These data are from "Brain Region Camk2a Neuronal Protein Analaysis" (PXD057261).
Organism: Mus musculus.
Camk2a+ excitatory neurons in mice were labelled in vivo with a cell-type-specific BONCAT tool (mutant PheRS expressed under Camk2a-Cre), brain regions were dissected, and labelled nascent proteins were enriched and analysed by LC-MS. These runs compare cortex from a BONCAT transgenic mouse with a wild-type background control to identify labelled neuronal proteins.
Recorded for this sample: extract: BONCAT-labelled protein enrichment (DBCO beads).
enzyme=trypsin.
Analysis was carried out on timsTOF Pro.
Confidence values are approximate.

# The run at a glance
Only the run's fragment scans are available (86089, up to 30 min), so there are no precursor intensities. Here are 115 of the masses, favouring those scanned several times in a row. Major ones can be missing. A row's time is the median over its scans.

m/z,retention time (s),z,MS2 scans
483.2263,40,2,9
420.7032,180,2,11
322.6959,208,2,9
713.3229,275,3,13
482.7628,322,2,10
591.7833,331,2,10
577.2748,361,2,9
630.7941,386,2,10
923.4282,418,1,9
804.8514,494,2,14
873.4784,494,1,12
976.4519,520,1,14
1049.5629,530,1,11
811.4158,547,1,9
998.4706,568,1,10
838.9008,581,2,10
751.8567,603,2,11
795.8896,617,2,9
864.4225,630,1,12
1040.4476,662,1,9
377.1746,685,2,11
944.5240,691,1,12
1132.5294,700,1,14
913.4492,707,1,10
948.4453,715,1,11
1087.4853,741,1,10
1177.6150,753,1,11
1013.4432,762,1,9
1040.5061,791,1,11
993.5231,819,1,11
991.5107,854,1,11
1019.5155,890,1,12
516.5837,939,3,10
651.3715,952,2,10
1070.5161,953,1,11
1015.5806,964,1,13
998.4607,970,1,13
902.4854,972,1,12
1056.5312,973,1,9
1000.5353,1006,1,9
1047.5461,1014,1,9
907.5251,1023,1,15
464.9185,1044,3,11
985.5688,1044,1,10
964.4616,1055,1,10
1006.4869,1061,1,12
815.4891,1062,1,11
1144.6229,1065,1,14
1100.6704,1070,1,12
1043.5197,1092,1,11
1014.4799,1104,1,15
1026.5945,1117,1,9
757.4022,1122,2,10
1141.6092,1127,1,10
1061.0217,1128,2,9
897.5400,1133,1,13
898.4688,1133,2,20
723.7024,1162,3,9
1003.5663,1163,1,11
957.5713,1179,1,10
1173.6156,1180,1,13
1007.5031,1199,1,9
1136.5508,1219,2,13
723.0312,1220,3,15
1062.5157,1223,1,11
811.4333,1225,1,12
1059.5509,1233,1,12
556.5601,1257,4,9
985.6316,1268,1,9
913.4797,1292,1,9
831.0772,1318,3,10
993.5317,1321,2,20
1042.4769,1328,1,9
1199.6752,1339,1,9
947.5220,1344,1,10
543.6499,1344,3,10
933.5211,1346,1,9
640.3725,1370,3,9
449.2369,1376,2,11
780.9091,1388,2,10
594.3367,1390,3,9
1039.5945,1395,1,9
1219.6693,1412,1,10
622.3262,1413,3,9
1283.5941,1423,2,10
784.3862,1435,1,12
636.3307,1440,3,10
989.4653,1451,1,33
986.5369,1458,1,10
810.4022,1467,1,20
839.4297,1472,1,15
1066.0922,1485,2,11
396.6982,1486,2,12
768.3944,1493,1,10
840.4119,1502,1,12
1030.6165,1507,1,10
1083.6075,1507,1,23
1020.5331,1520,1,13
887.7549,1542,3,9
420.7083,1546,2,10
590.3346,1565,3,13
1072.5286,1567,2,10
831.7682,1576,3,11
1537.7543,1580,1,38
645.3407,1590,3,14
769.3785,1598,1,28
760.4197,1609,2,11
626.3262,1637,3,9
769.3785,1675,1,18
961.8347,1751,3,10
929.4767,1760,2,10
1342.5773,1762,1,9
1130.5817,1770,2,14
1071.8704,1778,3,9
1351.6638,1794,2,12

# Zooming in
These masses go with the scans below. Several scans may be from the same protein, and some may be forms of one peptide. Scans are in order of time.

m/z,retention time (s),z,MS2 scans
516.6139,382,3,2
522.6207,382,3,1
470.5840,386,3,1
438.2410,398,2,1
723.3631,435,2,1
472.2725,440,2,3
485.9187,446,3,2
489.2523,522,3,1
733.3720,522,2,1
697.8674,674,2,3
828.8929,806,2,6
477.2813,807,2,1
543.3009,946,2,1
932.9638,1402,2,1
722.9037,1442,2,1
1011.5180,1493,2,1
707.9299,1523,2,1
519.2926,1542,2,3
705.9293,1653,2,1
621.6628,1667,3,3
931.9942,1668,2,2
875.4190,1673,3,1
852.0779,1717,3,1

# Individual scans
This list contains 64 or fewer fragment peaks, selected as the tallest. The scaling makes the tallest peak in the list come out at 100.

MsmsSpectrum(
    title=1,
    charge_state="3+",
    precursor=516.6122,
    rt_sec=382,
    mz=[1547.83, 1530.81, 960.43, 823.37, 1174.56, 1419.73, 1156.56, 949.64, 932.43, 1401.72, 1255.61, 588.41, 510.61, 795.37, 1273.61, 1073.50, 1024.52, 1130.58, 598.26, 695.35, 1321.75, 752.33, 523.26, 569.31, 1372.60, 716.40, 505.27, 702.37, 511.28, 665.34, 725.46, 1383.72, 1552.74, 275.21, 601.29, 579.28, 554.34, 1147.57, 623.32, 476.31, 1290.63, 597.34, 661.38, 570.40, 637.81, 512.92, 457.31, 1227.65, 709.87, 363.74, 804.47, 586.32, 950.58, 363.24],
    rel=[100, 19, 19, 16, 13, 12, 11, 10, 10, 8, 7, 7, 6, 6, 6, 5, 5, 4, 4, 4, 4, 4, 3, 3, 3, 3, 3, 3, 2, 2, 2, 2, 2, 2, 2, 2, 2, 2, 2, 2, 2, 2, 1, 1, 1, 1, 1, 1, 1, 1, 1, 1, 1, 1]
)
Marked peaks:
ion	m/z
y2	275.21
y6(2+)	363.24
y4-18	457.31
p-18(3+)	510.61
y5-18	570.40
y5	588.41
b5	598.26
y12(2+)	661.38
y6	725.46
b7	752.33
a8	795.37
b8	823.37
a9	932.43
y9	950.58
b9	960.43
b10	1073.50
b11-18	1156.56
b11	1174.56
b12-18	1255.61
b12	1273.61
y12	1321.75
b13-18	1383.72
b13	1401.72
p	1547.83
Hits:
* [Glu->pyro-Glu]-EDSQRPGAHLTVKK (75%)

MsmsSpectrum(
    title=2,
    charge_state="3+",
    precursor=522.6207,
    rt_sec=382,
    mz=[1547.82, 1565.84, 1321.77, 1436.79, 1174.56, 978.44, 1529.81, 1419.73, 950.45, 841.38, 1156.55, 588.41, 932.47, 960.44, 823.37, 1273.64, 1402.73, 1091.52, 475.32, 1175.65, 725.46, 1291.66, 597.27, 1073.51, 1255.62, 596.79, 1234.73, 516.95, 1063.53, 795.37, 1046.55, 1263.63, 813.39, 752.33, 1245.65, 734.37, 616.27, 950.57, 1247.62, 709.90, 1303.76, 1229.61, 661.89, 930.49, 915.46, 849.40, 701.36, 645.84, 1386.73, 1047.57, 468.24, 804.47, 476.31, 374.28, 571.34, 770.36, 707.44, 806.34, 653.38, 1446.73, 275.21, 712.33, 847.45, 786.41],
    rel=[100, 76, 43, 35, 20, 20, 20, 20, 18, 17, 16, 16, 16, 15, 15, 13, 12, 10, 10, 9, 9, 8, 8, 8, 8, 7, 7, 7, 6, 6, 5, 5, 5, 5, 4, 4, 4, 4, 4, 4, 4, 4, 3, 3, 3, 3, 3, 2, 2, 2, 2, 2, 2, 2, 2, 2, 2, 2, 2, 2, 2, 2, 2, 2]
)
Marked peaks:
ion	m/z
y2	275.21
y3	374.28
y4	475.32
p-17(3+)	516.95
y5	588.41
b11(2+)	596.79
b5	616.27
b13-18(2+)	701.36
y13-18(2+)	709.90
y6	725.46
b7-18	752.33
a8	813.39
b8-18	823.37
b8	841.38
y9	950.57
b9-18	960.44
b9	978.44
b10-18	1073.51
b10	1091.52
b11-18	1174.56
y11	1234.73
b12-18	1273.64
y12-18	1303.76
y12	1321.77
b13-17	1402.73
b13	1419.73
y13	1436.79
p	1565.84
Hits:
* EDSQRPGAHLTVKK (99%)

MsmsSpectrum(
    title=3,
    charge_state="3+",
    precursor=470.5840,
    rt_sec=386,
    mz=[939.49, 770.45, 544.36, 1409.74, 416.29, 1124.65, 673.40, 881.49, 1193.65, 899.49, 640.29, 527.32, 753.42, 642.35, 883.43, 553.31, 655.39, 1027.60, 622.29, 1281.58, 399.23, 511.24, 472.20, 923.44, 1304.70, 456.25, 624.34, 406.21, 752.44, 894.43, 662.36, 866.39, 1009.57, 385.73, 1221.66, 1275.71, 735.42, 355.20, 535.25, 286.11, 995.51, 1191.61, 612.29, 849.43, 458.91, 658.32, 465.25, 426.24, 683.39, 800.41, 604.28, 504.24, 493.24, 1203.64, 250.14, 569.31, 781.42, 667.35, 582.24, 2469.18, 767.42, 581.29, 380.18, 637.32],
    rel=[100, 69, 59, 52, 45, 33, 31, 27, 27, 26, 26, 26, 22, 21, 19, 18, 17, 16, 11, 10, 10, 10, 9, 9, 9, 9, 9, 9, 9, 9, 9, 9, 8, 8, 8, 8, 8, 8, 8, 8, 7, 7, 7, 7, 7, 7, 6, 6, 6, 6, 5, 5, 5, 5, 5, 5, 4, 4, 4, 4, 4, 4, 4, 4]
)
Marked peaks:
ion	m/z
y6(2+)	385.73
b5-18	493.24
b5	511.24
y4-17	527.32
y4	544.36
internal PKEPE	581.29
a6	612.29
b6-18	622.29
b6	640.29
y5-18	655.39
y5	673.40
y6-18	752.44
y6-17	753.42
y6	770.45
b8	866.39
y7-18	881.49
y7	899.49
y8-18	1009.57
y8	1027.60
y9	1124.65
y10	1193.65
y11-18	1304.70
p	1409.74
Hits:
* SES[Dehydrated]PKEPEQLRK (55%)
* S[Dehydrated]ESPKEPEQLRK (20%)
* SE[Dehydrated]SPKEPEQLRK (15%)
The site of the modification is ambiguous.

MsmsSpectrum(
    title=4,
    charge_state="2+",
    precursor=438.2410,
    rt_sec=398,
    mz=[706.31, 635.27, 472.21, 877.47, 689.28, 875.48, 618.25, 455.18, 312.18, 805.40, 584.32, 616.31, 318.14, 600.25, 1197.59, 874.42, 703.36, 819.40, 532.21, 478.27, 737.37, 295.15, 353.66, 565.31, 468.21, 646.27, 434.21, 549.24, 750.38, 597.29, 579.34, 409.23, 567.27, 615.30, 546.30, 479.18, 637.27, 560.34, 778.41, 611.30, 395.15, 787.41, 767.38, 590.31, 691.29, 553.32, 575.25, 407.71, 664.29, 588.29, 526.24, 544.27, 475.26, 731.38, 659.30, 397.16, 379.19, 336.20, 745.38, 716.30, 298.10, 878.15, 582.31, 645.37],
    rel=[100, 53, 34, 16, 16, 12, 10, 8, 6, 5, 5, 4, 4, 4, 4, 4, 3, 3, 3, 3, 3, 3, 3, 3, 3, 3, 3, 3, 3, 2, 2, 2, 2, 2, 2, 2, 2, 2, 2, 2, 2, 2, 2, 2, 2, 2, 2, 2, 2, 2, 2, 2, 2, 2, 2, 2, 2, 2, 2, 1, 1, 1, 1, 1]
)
Marked peaks: none
Hits: unassigned

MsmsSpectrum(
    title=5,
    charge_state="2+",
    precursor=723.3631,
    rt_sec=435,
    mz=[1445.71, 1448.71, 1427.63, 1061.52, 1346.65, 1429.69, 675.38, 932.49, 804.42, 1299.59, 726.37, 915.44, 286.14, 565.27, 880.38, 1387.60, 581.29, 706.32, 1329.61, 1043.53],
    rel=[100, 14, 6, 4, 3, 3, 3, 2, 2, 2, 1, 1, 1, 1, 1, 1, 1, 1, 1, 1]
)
Marked peaks:
ion	m/z
b3	286.14
y6	675.38
y7	804.42
y8-17	915.44
y8	932.49
y9	1061.52
y12-17	1329.61
y12	1346.65
p	1445.71
Hits:
* VGEVEQEAETARK (90%)

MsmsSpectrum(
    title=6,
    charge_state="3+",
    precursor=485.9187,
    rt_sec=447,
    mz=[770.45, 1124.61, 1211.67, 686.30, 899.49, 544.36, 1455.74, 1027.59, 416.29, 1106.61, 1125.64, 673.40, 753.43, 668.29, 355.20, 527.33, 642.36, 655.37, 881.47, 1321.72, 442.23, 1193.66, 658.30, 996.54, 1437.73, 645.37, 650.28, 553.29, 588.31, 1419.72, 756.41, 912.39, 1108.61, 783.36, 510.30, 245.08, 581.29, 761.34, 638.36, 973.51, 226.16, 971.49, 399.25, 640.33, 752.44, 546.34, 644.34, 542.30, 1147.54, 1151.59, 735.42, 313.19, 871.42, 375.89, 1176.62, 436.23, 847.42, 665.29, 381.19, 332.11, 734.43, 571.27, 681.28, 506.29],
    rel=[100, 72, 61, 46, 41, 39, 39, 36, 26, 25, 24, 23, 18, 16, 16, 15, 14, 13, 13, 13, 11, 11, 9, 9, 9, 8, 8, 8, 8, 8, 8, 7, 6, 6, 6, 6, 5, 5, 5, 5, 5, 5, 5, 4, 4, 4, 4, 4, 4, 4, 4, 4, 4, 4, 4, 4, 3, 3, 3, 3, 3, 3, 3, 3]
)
Marked peaks:
ion	m/z
internal PK	226.16
b2	245.08
internal SPK	313.19
b3	332.11
internal PKE	355.20
internal ESPK	442.23
y4-17	527.33
y4	544.36
internal PKEPE	581.29
a6	658.30
b6-18	668.29
y5	673.40
b6	686.30
y6-18	752.44
y6-17	753.43
y6	770.45
b7	783.36
y7	899.49
b8	912.39
y8	1027.59
y10-18	1193.66
y10	1211.67
p	1455.74
Hits:
* [Formyl]-SESPKEPEQLRK (85%)

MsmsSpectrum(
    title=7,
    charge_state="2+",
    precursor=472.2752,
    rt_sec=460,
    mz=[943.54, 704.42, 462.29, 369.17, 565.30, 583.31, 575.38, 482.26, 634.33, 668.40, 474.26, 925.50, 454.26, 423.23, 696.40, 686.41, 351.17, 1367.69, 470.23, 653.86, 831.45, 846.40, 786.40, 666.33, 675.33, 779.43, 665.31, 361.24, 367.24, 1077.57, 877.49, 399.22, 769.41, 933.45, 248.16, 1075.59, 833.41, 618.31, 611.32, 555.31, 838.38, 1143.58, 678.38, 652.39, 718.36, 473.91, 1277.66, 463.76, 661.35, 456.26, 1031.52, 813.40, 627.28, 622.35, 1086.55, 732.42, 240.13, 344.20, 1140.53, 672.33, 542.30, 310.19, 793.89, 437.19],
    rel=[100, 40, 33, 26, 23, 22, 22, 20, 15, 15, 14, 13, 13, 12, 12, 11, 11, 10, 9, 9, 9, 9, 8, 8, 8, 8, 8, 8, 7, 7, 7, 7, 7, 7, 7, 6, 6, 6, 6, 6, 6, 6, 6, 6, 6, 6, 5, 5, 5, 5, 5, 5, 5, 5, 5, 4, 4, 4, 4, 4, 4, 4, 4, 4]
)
Marked peaks:
ion	m/z
b2	240.13
y2	248.16
y6-17(2+)	344.20
b3-18	351.17
y3	361.24
b3	369.17
b7(2+)	399.22
a4	454.26
y4	462.29
p-17(2+)	463.76
b4	482.26
a5	555.31
b5-18	565.30
y5	575.38
b5	583.31
a6	668.40
b6-18	678.38
y6-18	686.41
b6	696.40
y6	704.42
b7-18	779.43
Hits:
* [Glu->pyro-Glu]-EKEITITK (70%)

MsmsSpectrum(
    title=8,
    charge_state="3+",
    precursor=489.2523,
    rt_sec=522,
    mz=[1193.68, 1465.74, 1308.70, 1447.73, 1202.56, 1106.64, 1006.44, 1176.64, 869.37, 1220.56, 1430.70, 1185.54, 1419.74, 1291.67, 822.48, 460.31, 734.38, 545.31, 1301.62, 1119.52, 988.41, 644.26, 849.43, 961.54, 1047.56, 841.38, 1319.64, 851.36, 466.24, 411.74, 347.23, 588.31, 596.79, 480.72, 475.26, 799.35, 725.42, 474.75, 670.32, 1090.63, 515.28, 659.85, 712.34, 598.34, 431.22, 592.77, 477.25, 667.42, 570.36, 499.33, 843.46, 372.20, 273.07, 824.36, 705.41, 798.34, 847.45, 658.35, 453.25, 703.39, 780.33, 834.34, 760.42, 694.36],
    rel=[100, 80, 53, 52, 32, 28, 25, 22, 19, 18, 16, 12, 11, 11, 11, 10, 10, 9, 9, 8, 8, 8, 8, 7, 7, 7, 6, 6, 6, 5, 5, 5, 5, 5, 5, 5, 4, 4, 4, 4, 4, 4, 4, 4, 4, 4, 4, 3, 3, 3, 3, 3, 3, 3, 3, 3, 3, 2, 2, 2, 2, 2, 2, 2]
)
Marked peaks:
ion	m/z
b2	273.07
y3	347.23
internal SQR	372.20
y8(2+)	411.74
y4	460.31
y10-17(2+)	545.31
b5	644.26
y7	725.42
b7-18	780.33
b7	798.34
y8	822.48
a8	841.38
b8-18	851.36
b8	869.37
b9-18	988.41
b9	1006.44
y10	1106.64
b10	1119.52
y11-17	1176.64
y11	1193.68
b11-18	1202.56
b11	1220.56
y12-17	1291.67
b12-18	1301.62
y12	1308.70
b12	1319.64
p	1465.74
Hits:
* [Formyl]-EDSQRPGAHLTVK (85%)

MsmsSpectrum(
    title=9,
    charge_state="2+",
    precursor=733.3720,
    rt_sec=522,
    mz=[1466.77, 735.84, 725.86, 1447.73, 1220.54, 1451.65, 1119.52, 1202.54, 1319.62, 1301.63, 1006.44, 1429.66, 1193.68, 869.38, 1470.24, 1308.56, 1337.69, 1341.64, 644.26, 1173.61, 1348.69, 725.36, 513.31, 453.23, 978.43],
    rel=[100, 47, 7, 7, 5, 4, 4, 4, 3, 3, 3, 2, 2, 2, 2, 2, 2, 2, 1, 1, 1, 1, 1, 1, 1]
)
Marked peaks:
ion	m/z
b5	644.26
b8	869.38
a9	978.43
b9	1006.44
b10	1119.52
y11	1193.68
b11-18	1202.54
b12-18	1301.63
b12	1319.62
Hits:
* [Formyl]-EDSQRPGAHLTVK (35%)

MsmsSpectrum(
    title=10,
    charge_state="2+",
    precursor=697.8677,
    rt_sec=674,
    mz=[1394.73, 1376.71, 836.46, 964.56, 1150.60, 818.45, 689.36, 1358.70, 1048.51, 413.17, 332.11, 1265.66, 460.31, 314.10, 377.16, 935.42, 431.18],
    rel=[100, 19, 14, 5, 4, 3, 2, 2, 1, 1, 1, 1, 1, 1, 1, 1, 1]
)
Marked peaks:
ion	m/z
b3-18	314.10
b3	332.11
y4	460.31
p-17(2+)	689.36
b9	935.42
b10	1048.51
p	1394.73
Hits:
* EDSQIPGAHLTVK (90%)

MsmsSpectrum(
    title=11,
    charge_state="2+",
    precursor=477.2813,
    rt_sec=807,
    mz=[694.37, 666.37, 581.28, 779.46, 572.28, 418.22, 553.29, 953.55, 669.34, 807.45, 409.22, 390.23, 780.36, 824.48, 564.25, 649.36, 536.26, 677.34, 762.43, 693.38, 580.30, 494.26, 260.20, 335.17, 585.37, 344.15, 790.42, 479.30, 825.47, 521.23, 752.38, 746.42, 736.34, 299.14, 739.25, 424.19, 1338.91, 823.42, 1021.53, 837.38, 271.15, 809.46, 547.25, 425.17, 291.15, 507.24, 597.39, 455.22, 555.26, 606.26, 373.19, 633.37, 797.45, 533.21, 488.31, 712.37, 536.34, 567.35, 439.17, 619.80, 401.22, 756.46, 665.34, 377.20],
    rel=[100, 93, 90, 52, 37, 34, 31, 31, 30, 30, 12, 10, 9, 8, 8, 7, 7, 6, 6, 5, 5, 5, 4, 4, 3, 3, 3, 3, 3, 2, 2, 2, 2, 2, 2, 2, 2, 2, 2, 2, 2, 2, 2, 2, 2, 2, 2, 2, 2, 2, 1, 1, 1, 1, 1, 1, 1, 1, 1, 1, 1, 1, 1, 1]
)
Marked peaks:
ion	m/z
y2	260.20
b2	271.15
b4(2+)	291.15
a3	390.23
b3	418.22
y4	536.34
a4	553.29
b4-17	564.25
b4	581.28
a5	666.37
b5-17	677.34
b5	694.37
a6	779.46
b6-17	790.42
y6	797.45
b6	807.45
p	953.55
Hits:
* RNFYIIK (90%)

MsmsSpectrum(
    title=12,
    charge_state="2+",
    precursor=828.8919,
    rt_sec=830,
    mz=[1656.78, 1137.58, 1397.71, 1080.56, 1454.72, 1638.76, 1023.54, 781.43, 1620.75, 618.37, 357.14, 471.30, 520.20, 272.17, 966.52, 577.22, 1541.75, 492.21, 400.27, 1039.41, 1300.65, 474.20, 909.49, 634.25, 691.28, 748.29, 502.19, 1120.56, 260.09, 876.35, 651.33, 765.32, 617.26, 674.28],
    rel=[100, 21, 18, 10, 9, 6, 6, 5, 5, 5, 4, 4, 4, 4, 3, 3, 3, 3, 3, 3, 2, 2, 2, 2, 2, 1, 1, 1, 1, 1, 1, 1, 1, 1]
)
Marked peaks:
ion	m/z
b3	260.09
y2	272.17
b4	357.14
y3	400.27
y4	471.30
a5	492.21
b5-18	502.19
b5	520.20
b6	577.22
y5	618.37
b7	634.25
b9	748.29
y6	781.43
b10	876.35
y7	909.49
y8	966.52
y9	1023.54
b11	1039.41
y10	1080.56
y11-17	1120.56
y11	1137.58
y12	1300.65
y13	1397.71
y14	1454.72
y15	1541.75
p	1656.78
Hits:
* [Formyl]-SSGPYGGGGQYFAKPR (85%)

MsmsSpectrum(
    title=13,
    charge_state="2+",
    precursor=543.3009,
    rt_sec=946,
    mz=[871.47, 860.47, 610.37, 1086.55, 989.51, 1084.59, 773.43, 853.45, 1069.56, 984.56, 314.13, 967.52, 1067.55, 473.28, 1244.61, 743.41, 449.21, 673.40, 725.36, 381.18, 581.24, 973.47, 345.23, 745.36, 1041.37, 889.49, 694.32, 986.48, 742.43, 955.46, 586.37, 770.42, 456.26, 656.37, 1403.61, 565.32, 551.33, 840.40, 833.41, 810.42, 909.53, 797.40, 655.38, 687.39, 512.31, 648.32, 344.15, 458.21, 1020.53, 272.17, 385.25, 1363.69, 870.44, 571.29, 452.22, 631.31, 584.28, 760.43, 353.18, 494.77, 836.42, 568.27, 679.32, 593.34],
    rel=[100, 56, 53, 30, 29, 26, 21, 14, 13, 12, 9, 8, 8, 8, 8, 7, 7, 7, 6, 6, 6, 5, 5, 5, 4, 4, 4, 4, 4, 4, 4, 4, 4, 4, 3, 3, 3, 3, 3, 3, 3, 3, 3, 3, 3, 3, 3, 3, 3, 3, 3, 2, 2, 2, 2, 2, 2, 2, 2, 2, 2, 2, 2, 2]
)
Marked peaks: none
Hits: none found

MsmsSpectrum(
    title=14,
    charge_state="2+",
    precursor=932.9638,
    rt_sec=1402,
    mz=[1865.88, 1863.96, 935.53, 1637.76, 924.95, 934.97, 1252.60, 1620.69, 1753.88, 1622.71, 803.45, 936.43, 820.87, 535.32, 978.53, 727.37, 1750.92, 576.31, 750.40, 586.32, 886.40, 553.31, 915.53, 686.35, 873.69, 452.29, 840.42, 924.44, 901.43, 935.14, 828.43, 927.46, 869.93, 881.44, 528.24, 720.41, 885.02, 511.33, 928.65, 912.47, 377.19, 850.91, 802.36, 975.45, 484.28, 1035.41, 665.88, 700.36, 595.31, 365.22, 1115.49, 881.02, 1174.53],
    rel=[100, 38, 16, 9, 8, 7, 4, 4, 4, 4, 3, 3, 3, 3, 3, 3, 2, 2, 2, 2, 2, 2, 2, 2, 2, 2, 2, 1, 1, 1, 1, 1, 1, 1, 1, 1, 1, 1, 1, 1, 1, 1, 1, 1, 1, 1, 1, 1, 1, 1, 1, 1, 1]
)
Marked peaks:
ion	m/z
b4	484.28
y5-17	586.32
b5-18	595.31
b6	727.37
y6	750.40
p-17(2+)	924.44
y8	978.53
b9	1115.49
y10	1252.60
Hits:
* LLQEENC[Carbamidomethyl]DIFQNLTK (90%)

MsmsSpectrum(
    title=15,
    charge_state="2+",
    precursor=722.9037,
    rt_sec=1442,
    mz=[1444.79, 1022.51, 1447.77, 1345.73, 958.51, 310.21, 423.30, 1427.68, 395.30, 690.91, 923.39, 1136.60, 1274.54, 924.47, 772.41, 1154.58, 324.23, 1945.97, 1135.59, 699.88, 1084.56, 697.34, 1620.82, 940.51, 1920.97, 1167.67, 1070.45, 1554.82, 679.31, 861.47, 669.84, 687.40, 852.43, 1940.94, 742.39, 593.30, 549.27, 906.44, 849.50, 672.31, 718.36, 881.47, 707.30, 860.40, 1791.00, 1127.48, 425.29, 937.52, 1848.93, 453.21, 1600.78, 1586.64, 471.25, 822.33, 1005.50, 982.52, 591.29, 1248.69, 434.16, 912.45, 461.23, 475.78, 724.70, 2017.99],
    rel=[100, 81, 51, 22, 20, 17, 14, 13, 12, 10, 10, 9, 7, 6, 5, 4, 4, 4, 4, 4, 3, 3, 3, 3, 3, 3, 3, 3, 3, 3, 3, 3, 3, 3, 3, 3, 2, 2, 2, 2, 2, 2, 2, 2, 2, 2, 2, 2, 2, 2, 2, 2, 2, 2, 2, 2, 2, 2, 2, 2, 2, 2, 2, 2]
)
Marked peaks:
ion	m/z
b3	310.21
internal PII	324.23
a4	395.30
b4	423.30
p-64(2+)	690.91
y8-64	958.51
y8	1022.51
y9	1135.59
y11	1345.73
p	1444.79
Hits:
* VPIIPM[Oxidation]FTQNIR (90%)

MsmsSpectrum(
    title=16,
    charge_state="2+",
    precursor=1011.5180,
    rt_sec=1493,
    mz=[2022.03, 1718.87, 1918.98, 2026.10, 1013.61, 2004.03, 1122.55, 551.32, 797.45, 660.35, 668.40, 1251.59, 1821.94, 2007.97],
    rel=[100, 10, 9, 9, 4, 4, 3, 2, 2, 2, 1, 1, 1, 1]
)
Marked peaks:
ion	m/z
y5	660.35
y15	1821.94
p	2022.03
Hits:
* EALLSDETYNIIWGNRK (60%)

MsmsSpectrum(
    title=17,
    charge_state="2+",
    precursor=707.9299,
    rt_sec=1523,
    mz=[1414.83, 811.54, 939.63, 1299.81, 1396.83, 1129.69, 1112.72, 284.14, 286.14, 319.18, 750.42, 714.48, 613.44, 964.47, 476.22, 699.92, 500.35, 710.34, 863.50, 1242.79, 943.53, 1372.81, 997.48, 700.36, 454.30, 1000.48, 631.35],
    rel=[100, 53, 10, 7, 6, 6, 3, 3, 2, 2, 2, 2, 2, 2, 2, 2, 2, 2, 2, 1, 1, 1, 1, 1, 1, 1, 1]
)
Marked peaks:
ion	m/z
y4	500.35
y5	613.44
y6	714.48
y7	811.54
y8	939.63
y10	1242.79
y11	1299.81
p	1414.83
Hits:
* DGIW[Trp->Kynurenin]KPTLVILR (90%)

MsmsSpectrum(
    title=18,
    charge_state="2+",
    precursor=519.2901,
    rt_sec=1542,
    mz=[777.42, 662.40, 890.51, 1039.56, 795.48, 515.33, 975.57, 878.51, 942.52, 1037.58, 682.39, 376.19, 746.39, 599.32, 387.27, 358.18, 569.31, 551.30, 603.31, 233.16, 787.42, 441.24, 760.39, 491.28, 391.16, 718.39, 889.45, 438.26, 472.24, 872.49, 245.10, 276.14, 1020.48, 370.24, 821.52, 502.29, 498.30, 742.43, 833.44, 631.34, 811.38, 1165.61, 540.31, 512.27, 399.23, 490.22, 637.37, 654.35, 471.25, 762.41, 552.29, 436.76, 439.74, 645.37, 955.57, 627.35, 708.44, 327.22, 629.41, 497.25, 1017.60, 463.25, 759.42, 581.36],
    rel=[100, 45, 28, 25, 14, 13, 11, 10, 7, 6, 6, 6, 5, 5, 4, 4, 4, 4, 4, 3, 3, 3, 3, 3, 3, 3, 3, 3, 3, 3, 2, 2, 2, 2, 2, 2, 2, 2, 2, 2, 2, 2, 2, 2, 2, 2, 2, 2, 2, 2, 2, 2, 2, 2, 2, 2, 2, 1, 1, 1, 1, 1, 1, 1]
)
Marked peaks:
ion	m/z
internal FQ	276.14
y3-17	370.24
b3	376.19
y3	387.27
internal DFQ	391.16
y4-17	498.30
y4	515.33
y5-17	645.37
y5	662.40
y6-18	759.42
y6-17	760.39
y6	777.42
y7-18	872.49
y7	890.51
p	1037.58
Hits:
* FLDFQVLR (99%)

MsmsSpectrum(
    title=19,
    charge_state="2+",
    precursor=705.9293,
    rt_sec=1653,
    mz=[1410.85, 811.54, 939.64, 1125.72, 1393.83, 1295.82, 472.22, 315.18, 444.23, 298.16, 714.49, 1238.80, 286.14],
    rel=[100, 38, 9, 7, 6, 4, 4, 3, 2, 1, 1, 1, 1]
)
Compared with scan 17, this peptide measures about 4.00 Da lighter. The peaks in common include scan 17's y6, y7 and y8. Moved by the same mass: scan 17's y10 to 1238.80, y11 to 1295.82.
Marked peaks:
ion	m/z
b3	286.14
a4	444.23
b4	472.22
y6	714.49
y7	811.54
y8	939.64
y9	1125.72
y10	1238.80
y11	1295.82
p	1410.85
Hits:
* DGIWKPTLVILR (99%)

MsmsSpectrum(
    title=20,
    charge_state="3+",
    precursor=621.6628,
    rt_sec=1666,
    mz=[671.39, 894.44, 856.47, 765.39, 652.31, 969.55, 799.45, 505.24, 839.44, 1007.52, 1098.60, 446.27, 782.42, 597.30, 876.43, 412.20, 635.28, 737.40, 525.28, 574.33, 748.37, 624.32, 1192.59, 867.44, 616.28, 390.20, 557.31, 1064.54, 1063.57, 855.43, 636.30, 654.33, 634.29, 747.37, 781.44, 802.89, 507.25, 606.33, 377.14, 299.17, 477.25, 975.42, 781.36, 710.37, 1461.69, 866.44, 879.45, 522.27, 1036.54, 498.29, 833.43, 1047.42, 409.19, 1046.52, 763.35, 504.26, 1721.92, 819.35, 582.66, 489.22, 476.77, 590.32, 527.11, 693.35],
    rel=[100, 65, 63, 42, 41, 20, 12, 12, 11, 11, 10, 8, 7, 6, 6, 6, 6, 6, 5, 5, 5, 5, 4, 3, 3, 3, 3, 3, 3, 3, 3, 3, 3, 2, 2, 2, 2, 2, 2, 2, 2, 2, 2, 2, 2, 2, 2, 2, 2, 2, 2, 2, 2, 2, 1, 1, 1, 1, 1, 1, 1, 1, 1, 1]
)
Marked peaks:
ion	m/z
internal LGQ	299.17
internal DNF	377.14
internal FIE	390.20
internal NFF	409.19
internal PQW	412.20
y3	446.27
y8-17(2+)	476.77
b8(2+)	504.26
b4	505.24
y4-17	557.31
y4	574.33
y10(2+)	606.33
b5-18	634.29
b5-17	635.28
b5	652.31
y5	671.39
a6	737.40
b6-18	747.37
b6-17	748.37
b6	765.39
y6-17	782.42
y6	799.45
y7-17	839.44
y7	856.47
a7	866.44
b7-18	876.43
b7	894.44
y8	969.55
b8	1007.52
b9-18	1046.52
b9	1064.54
y9	1098.60
b10	1192.59
Hits:
* KDNFFIELGQPQWLK (99%)

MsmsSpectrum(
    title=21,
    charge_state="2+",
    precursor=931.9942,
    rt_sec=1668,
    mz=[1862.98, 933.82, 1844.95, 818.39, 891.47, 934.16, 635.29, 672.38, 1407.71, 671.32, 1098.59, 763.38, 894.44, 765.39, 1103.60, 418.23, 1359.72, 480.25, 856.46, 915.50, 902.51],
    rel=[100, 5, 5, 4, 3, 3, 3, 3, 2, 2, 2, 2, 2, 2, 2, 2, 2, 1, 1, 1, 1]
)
Same neutral mass as scan 20, at another charge and at about the same time. The peaks in common include scan 20's b6, b7, y7 and y9.
Marked peaks:
ion	m/z
b5-17	635.29
b6	765.39
y7	856.46
b7	894.44
y9	1098.59
p	1862.98
Hits:
* KDNFFIELGQPQWLK (60%)

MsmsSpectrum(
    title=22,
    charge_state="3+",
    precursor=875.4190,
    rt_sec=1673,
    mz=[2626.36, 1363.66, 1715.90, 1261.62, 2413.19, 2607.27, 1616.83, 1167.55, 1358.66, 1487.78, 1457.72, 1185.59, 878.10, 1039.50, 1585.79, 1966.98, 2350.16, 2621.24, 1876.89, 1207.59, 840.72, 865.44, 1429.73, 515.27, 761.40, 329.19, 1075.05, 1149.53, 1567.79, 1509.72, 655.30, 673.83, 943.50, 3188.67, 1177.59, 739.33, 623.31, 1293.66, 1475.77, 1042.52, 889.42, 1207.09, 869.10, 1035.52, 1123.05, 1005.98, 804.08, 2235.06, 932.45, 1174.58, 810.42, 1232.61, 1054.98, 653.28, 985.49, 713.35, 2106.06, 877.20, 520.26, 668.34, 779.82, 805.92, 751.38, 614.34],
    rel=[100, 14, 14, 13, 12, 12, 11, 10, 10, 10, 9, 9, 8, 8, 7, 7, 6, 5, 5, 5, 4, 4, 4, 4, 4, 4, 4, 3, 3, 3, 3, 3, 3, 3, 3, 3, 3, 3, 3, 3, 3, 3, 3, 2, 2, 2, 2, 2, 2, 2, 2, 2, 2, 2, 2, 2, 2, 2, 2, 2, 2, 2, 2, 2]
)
Marked peaks:
ion	m/z
y3	329.19
y4	515.27
y8(2+)	520.26
y5	614.34
y11-17(2+)	673.83
y15(2+)	889.42
b16(2+)	932.45
b17(2+)	1005.98
y8	1039.50
b9-17	1042.52
y9-18	1149.53
y9	1167.55
y20(2+)	1174.58
b11	1261.62
b12	1358.66
a13	1429.73
b13	1457.72
b14-18	1567.79
b14	1585.79
y16	1876.89
Hits:
* YLDSLRVPDSDPVQYDFVWGPR (90%)

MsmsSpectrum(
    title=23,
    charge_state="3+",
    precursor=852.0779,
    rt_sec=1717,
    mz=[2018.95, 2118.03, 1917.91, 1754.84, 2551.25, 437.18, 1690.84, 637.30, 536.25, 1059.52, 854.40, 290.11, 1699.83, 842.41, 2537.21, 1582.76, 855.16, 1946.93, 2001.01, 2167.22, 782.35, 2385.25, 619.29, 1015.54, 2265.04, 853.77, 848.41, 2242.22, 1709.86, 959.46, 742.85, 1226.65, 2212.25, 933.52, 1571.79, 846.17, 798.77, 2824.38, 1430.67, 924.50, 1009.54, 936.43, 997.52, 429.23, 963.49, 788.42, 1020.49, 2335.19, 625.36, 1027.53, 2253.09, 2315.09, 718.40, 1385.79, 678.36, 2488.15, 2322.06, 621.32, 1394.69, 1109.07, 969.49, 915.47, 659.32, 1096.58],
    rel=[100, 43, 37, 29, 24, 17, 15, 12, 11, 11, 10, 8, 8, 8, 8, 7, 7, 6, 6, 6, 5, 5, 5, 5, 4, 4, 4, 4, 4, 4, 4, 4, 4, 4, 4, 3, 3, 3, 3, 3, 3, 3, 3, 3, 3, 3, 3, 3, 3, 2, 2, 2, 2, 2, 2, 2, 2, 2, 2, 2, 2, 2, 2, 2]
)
Marked peaks:
ion	m/z
b3	290.11
b4	437.18
b5	536.25
b6-18	619.29
b6	637.30
b7-18	782.35
y15(2+)	842.41
y17(2+)	959.46
y19(2+)	1059.52
y14	1582.76
y16-64	1690.84
y16	1754.84
y17	1917.91
y18	2018.95
y19	2118.03
Hits:
* [Formyl]-GFGFVTYATVEEVDAAM[Oxidation]NARPHK (35%)

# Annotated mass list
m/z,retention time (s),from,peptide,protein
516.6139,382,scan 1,[Glu->pyro-Glu]-EDSQRPGAHLTVKK (uncertain),"Hnrnpa1, if the peptide is right"
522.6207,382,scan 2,EDSQRPGAHLTVKK,Hnrnpa1
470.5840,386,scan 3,SES[Dehydrated]PKEPEQLRK (site uncertain),Hnrnpa1
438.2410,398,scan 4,unknown,-
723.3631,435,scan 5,VGEVEQEAETARK,Ppfia2
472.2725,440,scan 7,[Glu->pyro-Glu]-EKEITITK (uncertain),"Slc8a2, if the peptide is right"
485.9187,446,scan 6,[Formyl]-SESPKEPEQLRK,Hnrnpa1
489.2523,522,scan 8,[Formyl]-EDSQRPGAHLTVK,Hnrnpa1
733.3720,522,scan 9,[Formyl]-EDSQRPGAHLTVK (only a guess),"Hnrnpa1, if the peptide is right"
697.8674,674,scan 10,EDSQIPGAHLTVK,a variant or close relative of Hnrnpa1
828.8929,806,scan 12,[Formyl]-SSGPYGGGGQYFAKPR,Hnrnpa1
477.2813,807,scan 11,RNFYIIK,Yars2 (or a close relative)
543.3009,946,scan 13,unknown,-
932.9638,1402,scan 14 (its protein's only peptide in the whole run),LLQEENC[Carbamidomethyl]DIFQNLTK,Pde4d (rests on one peptide)
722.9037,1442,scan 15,VPIIPM[Oxidation]FTQNIR,Tmem68
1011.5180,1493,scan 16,EALLSDETYNIIWGNRK (uncertain),"Tmem68, if the peptide is right"
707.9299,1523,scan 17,DGIW[Trp->Kynurenin]KPTLVILR,Arpc1a
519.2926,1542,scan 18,FLDFQVLR,Magee1
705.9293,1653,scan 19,DGIWKPTLVILR,Arpc1a
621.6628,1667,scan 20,KDNFFIELGQPQWLK,Slc8a2
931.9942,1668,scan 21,KDNFFIELGQPQWLK (uncertain),"Slc8a2, if the peptide is right"
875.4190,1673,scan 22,YLDSLRVPDSDPVQYDFVWGPR,Magee1
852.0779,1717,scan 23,[Formyl]-GFGFVTYATVEEVDAAM[Oxidation]NARPHK (only a guess),"Hnrnpa1, if the peptide is right"

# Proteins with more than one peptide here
- Scans 2, 3, 6, 8, 10 and 12: 5 peptides of Heterogeneous nuclear ribonucleoprotein A1 (Hnrnpa1, P49312) or of its close relatives. Scans 1, 9 and 23 may belong here too.
- Scans 18 and 22: 2 peptides of Melanoma-associated antigen E1 (Magee1, Q6PCZ4). These scans cover residues 424-431 and 844-865 of its 918 residues.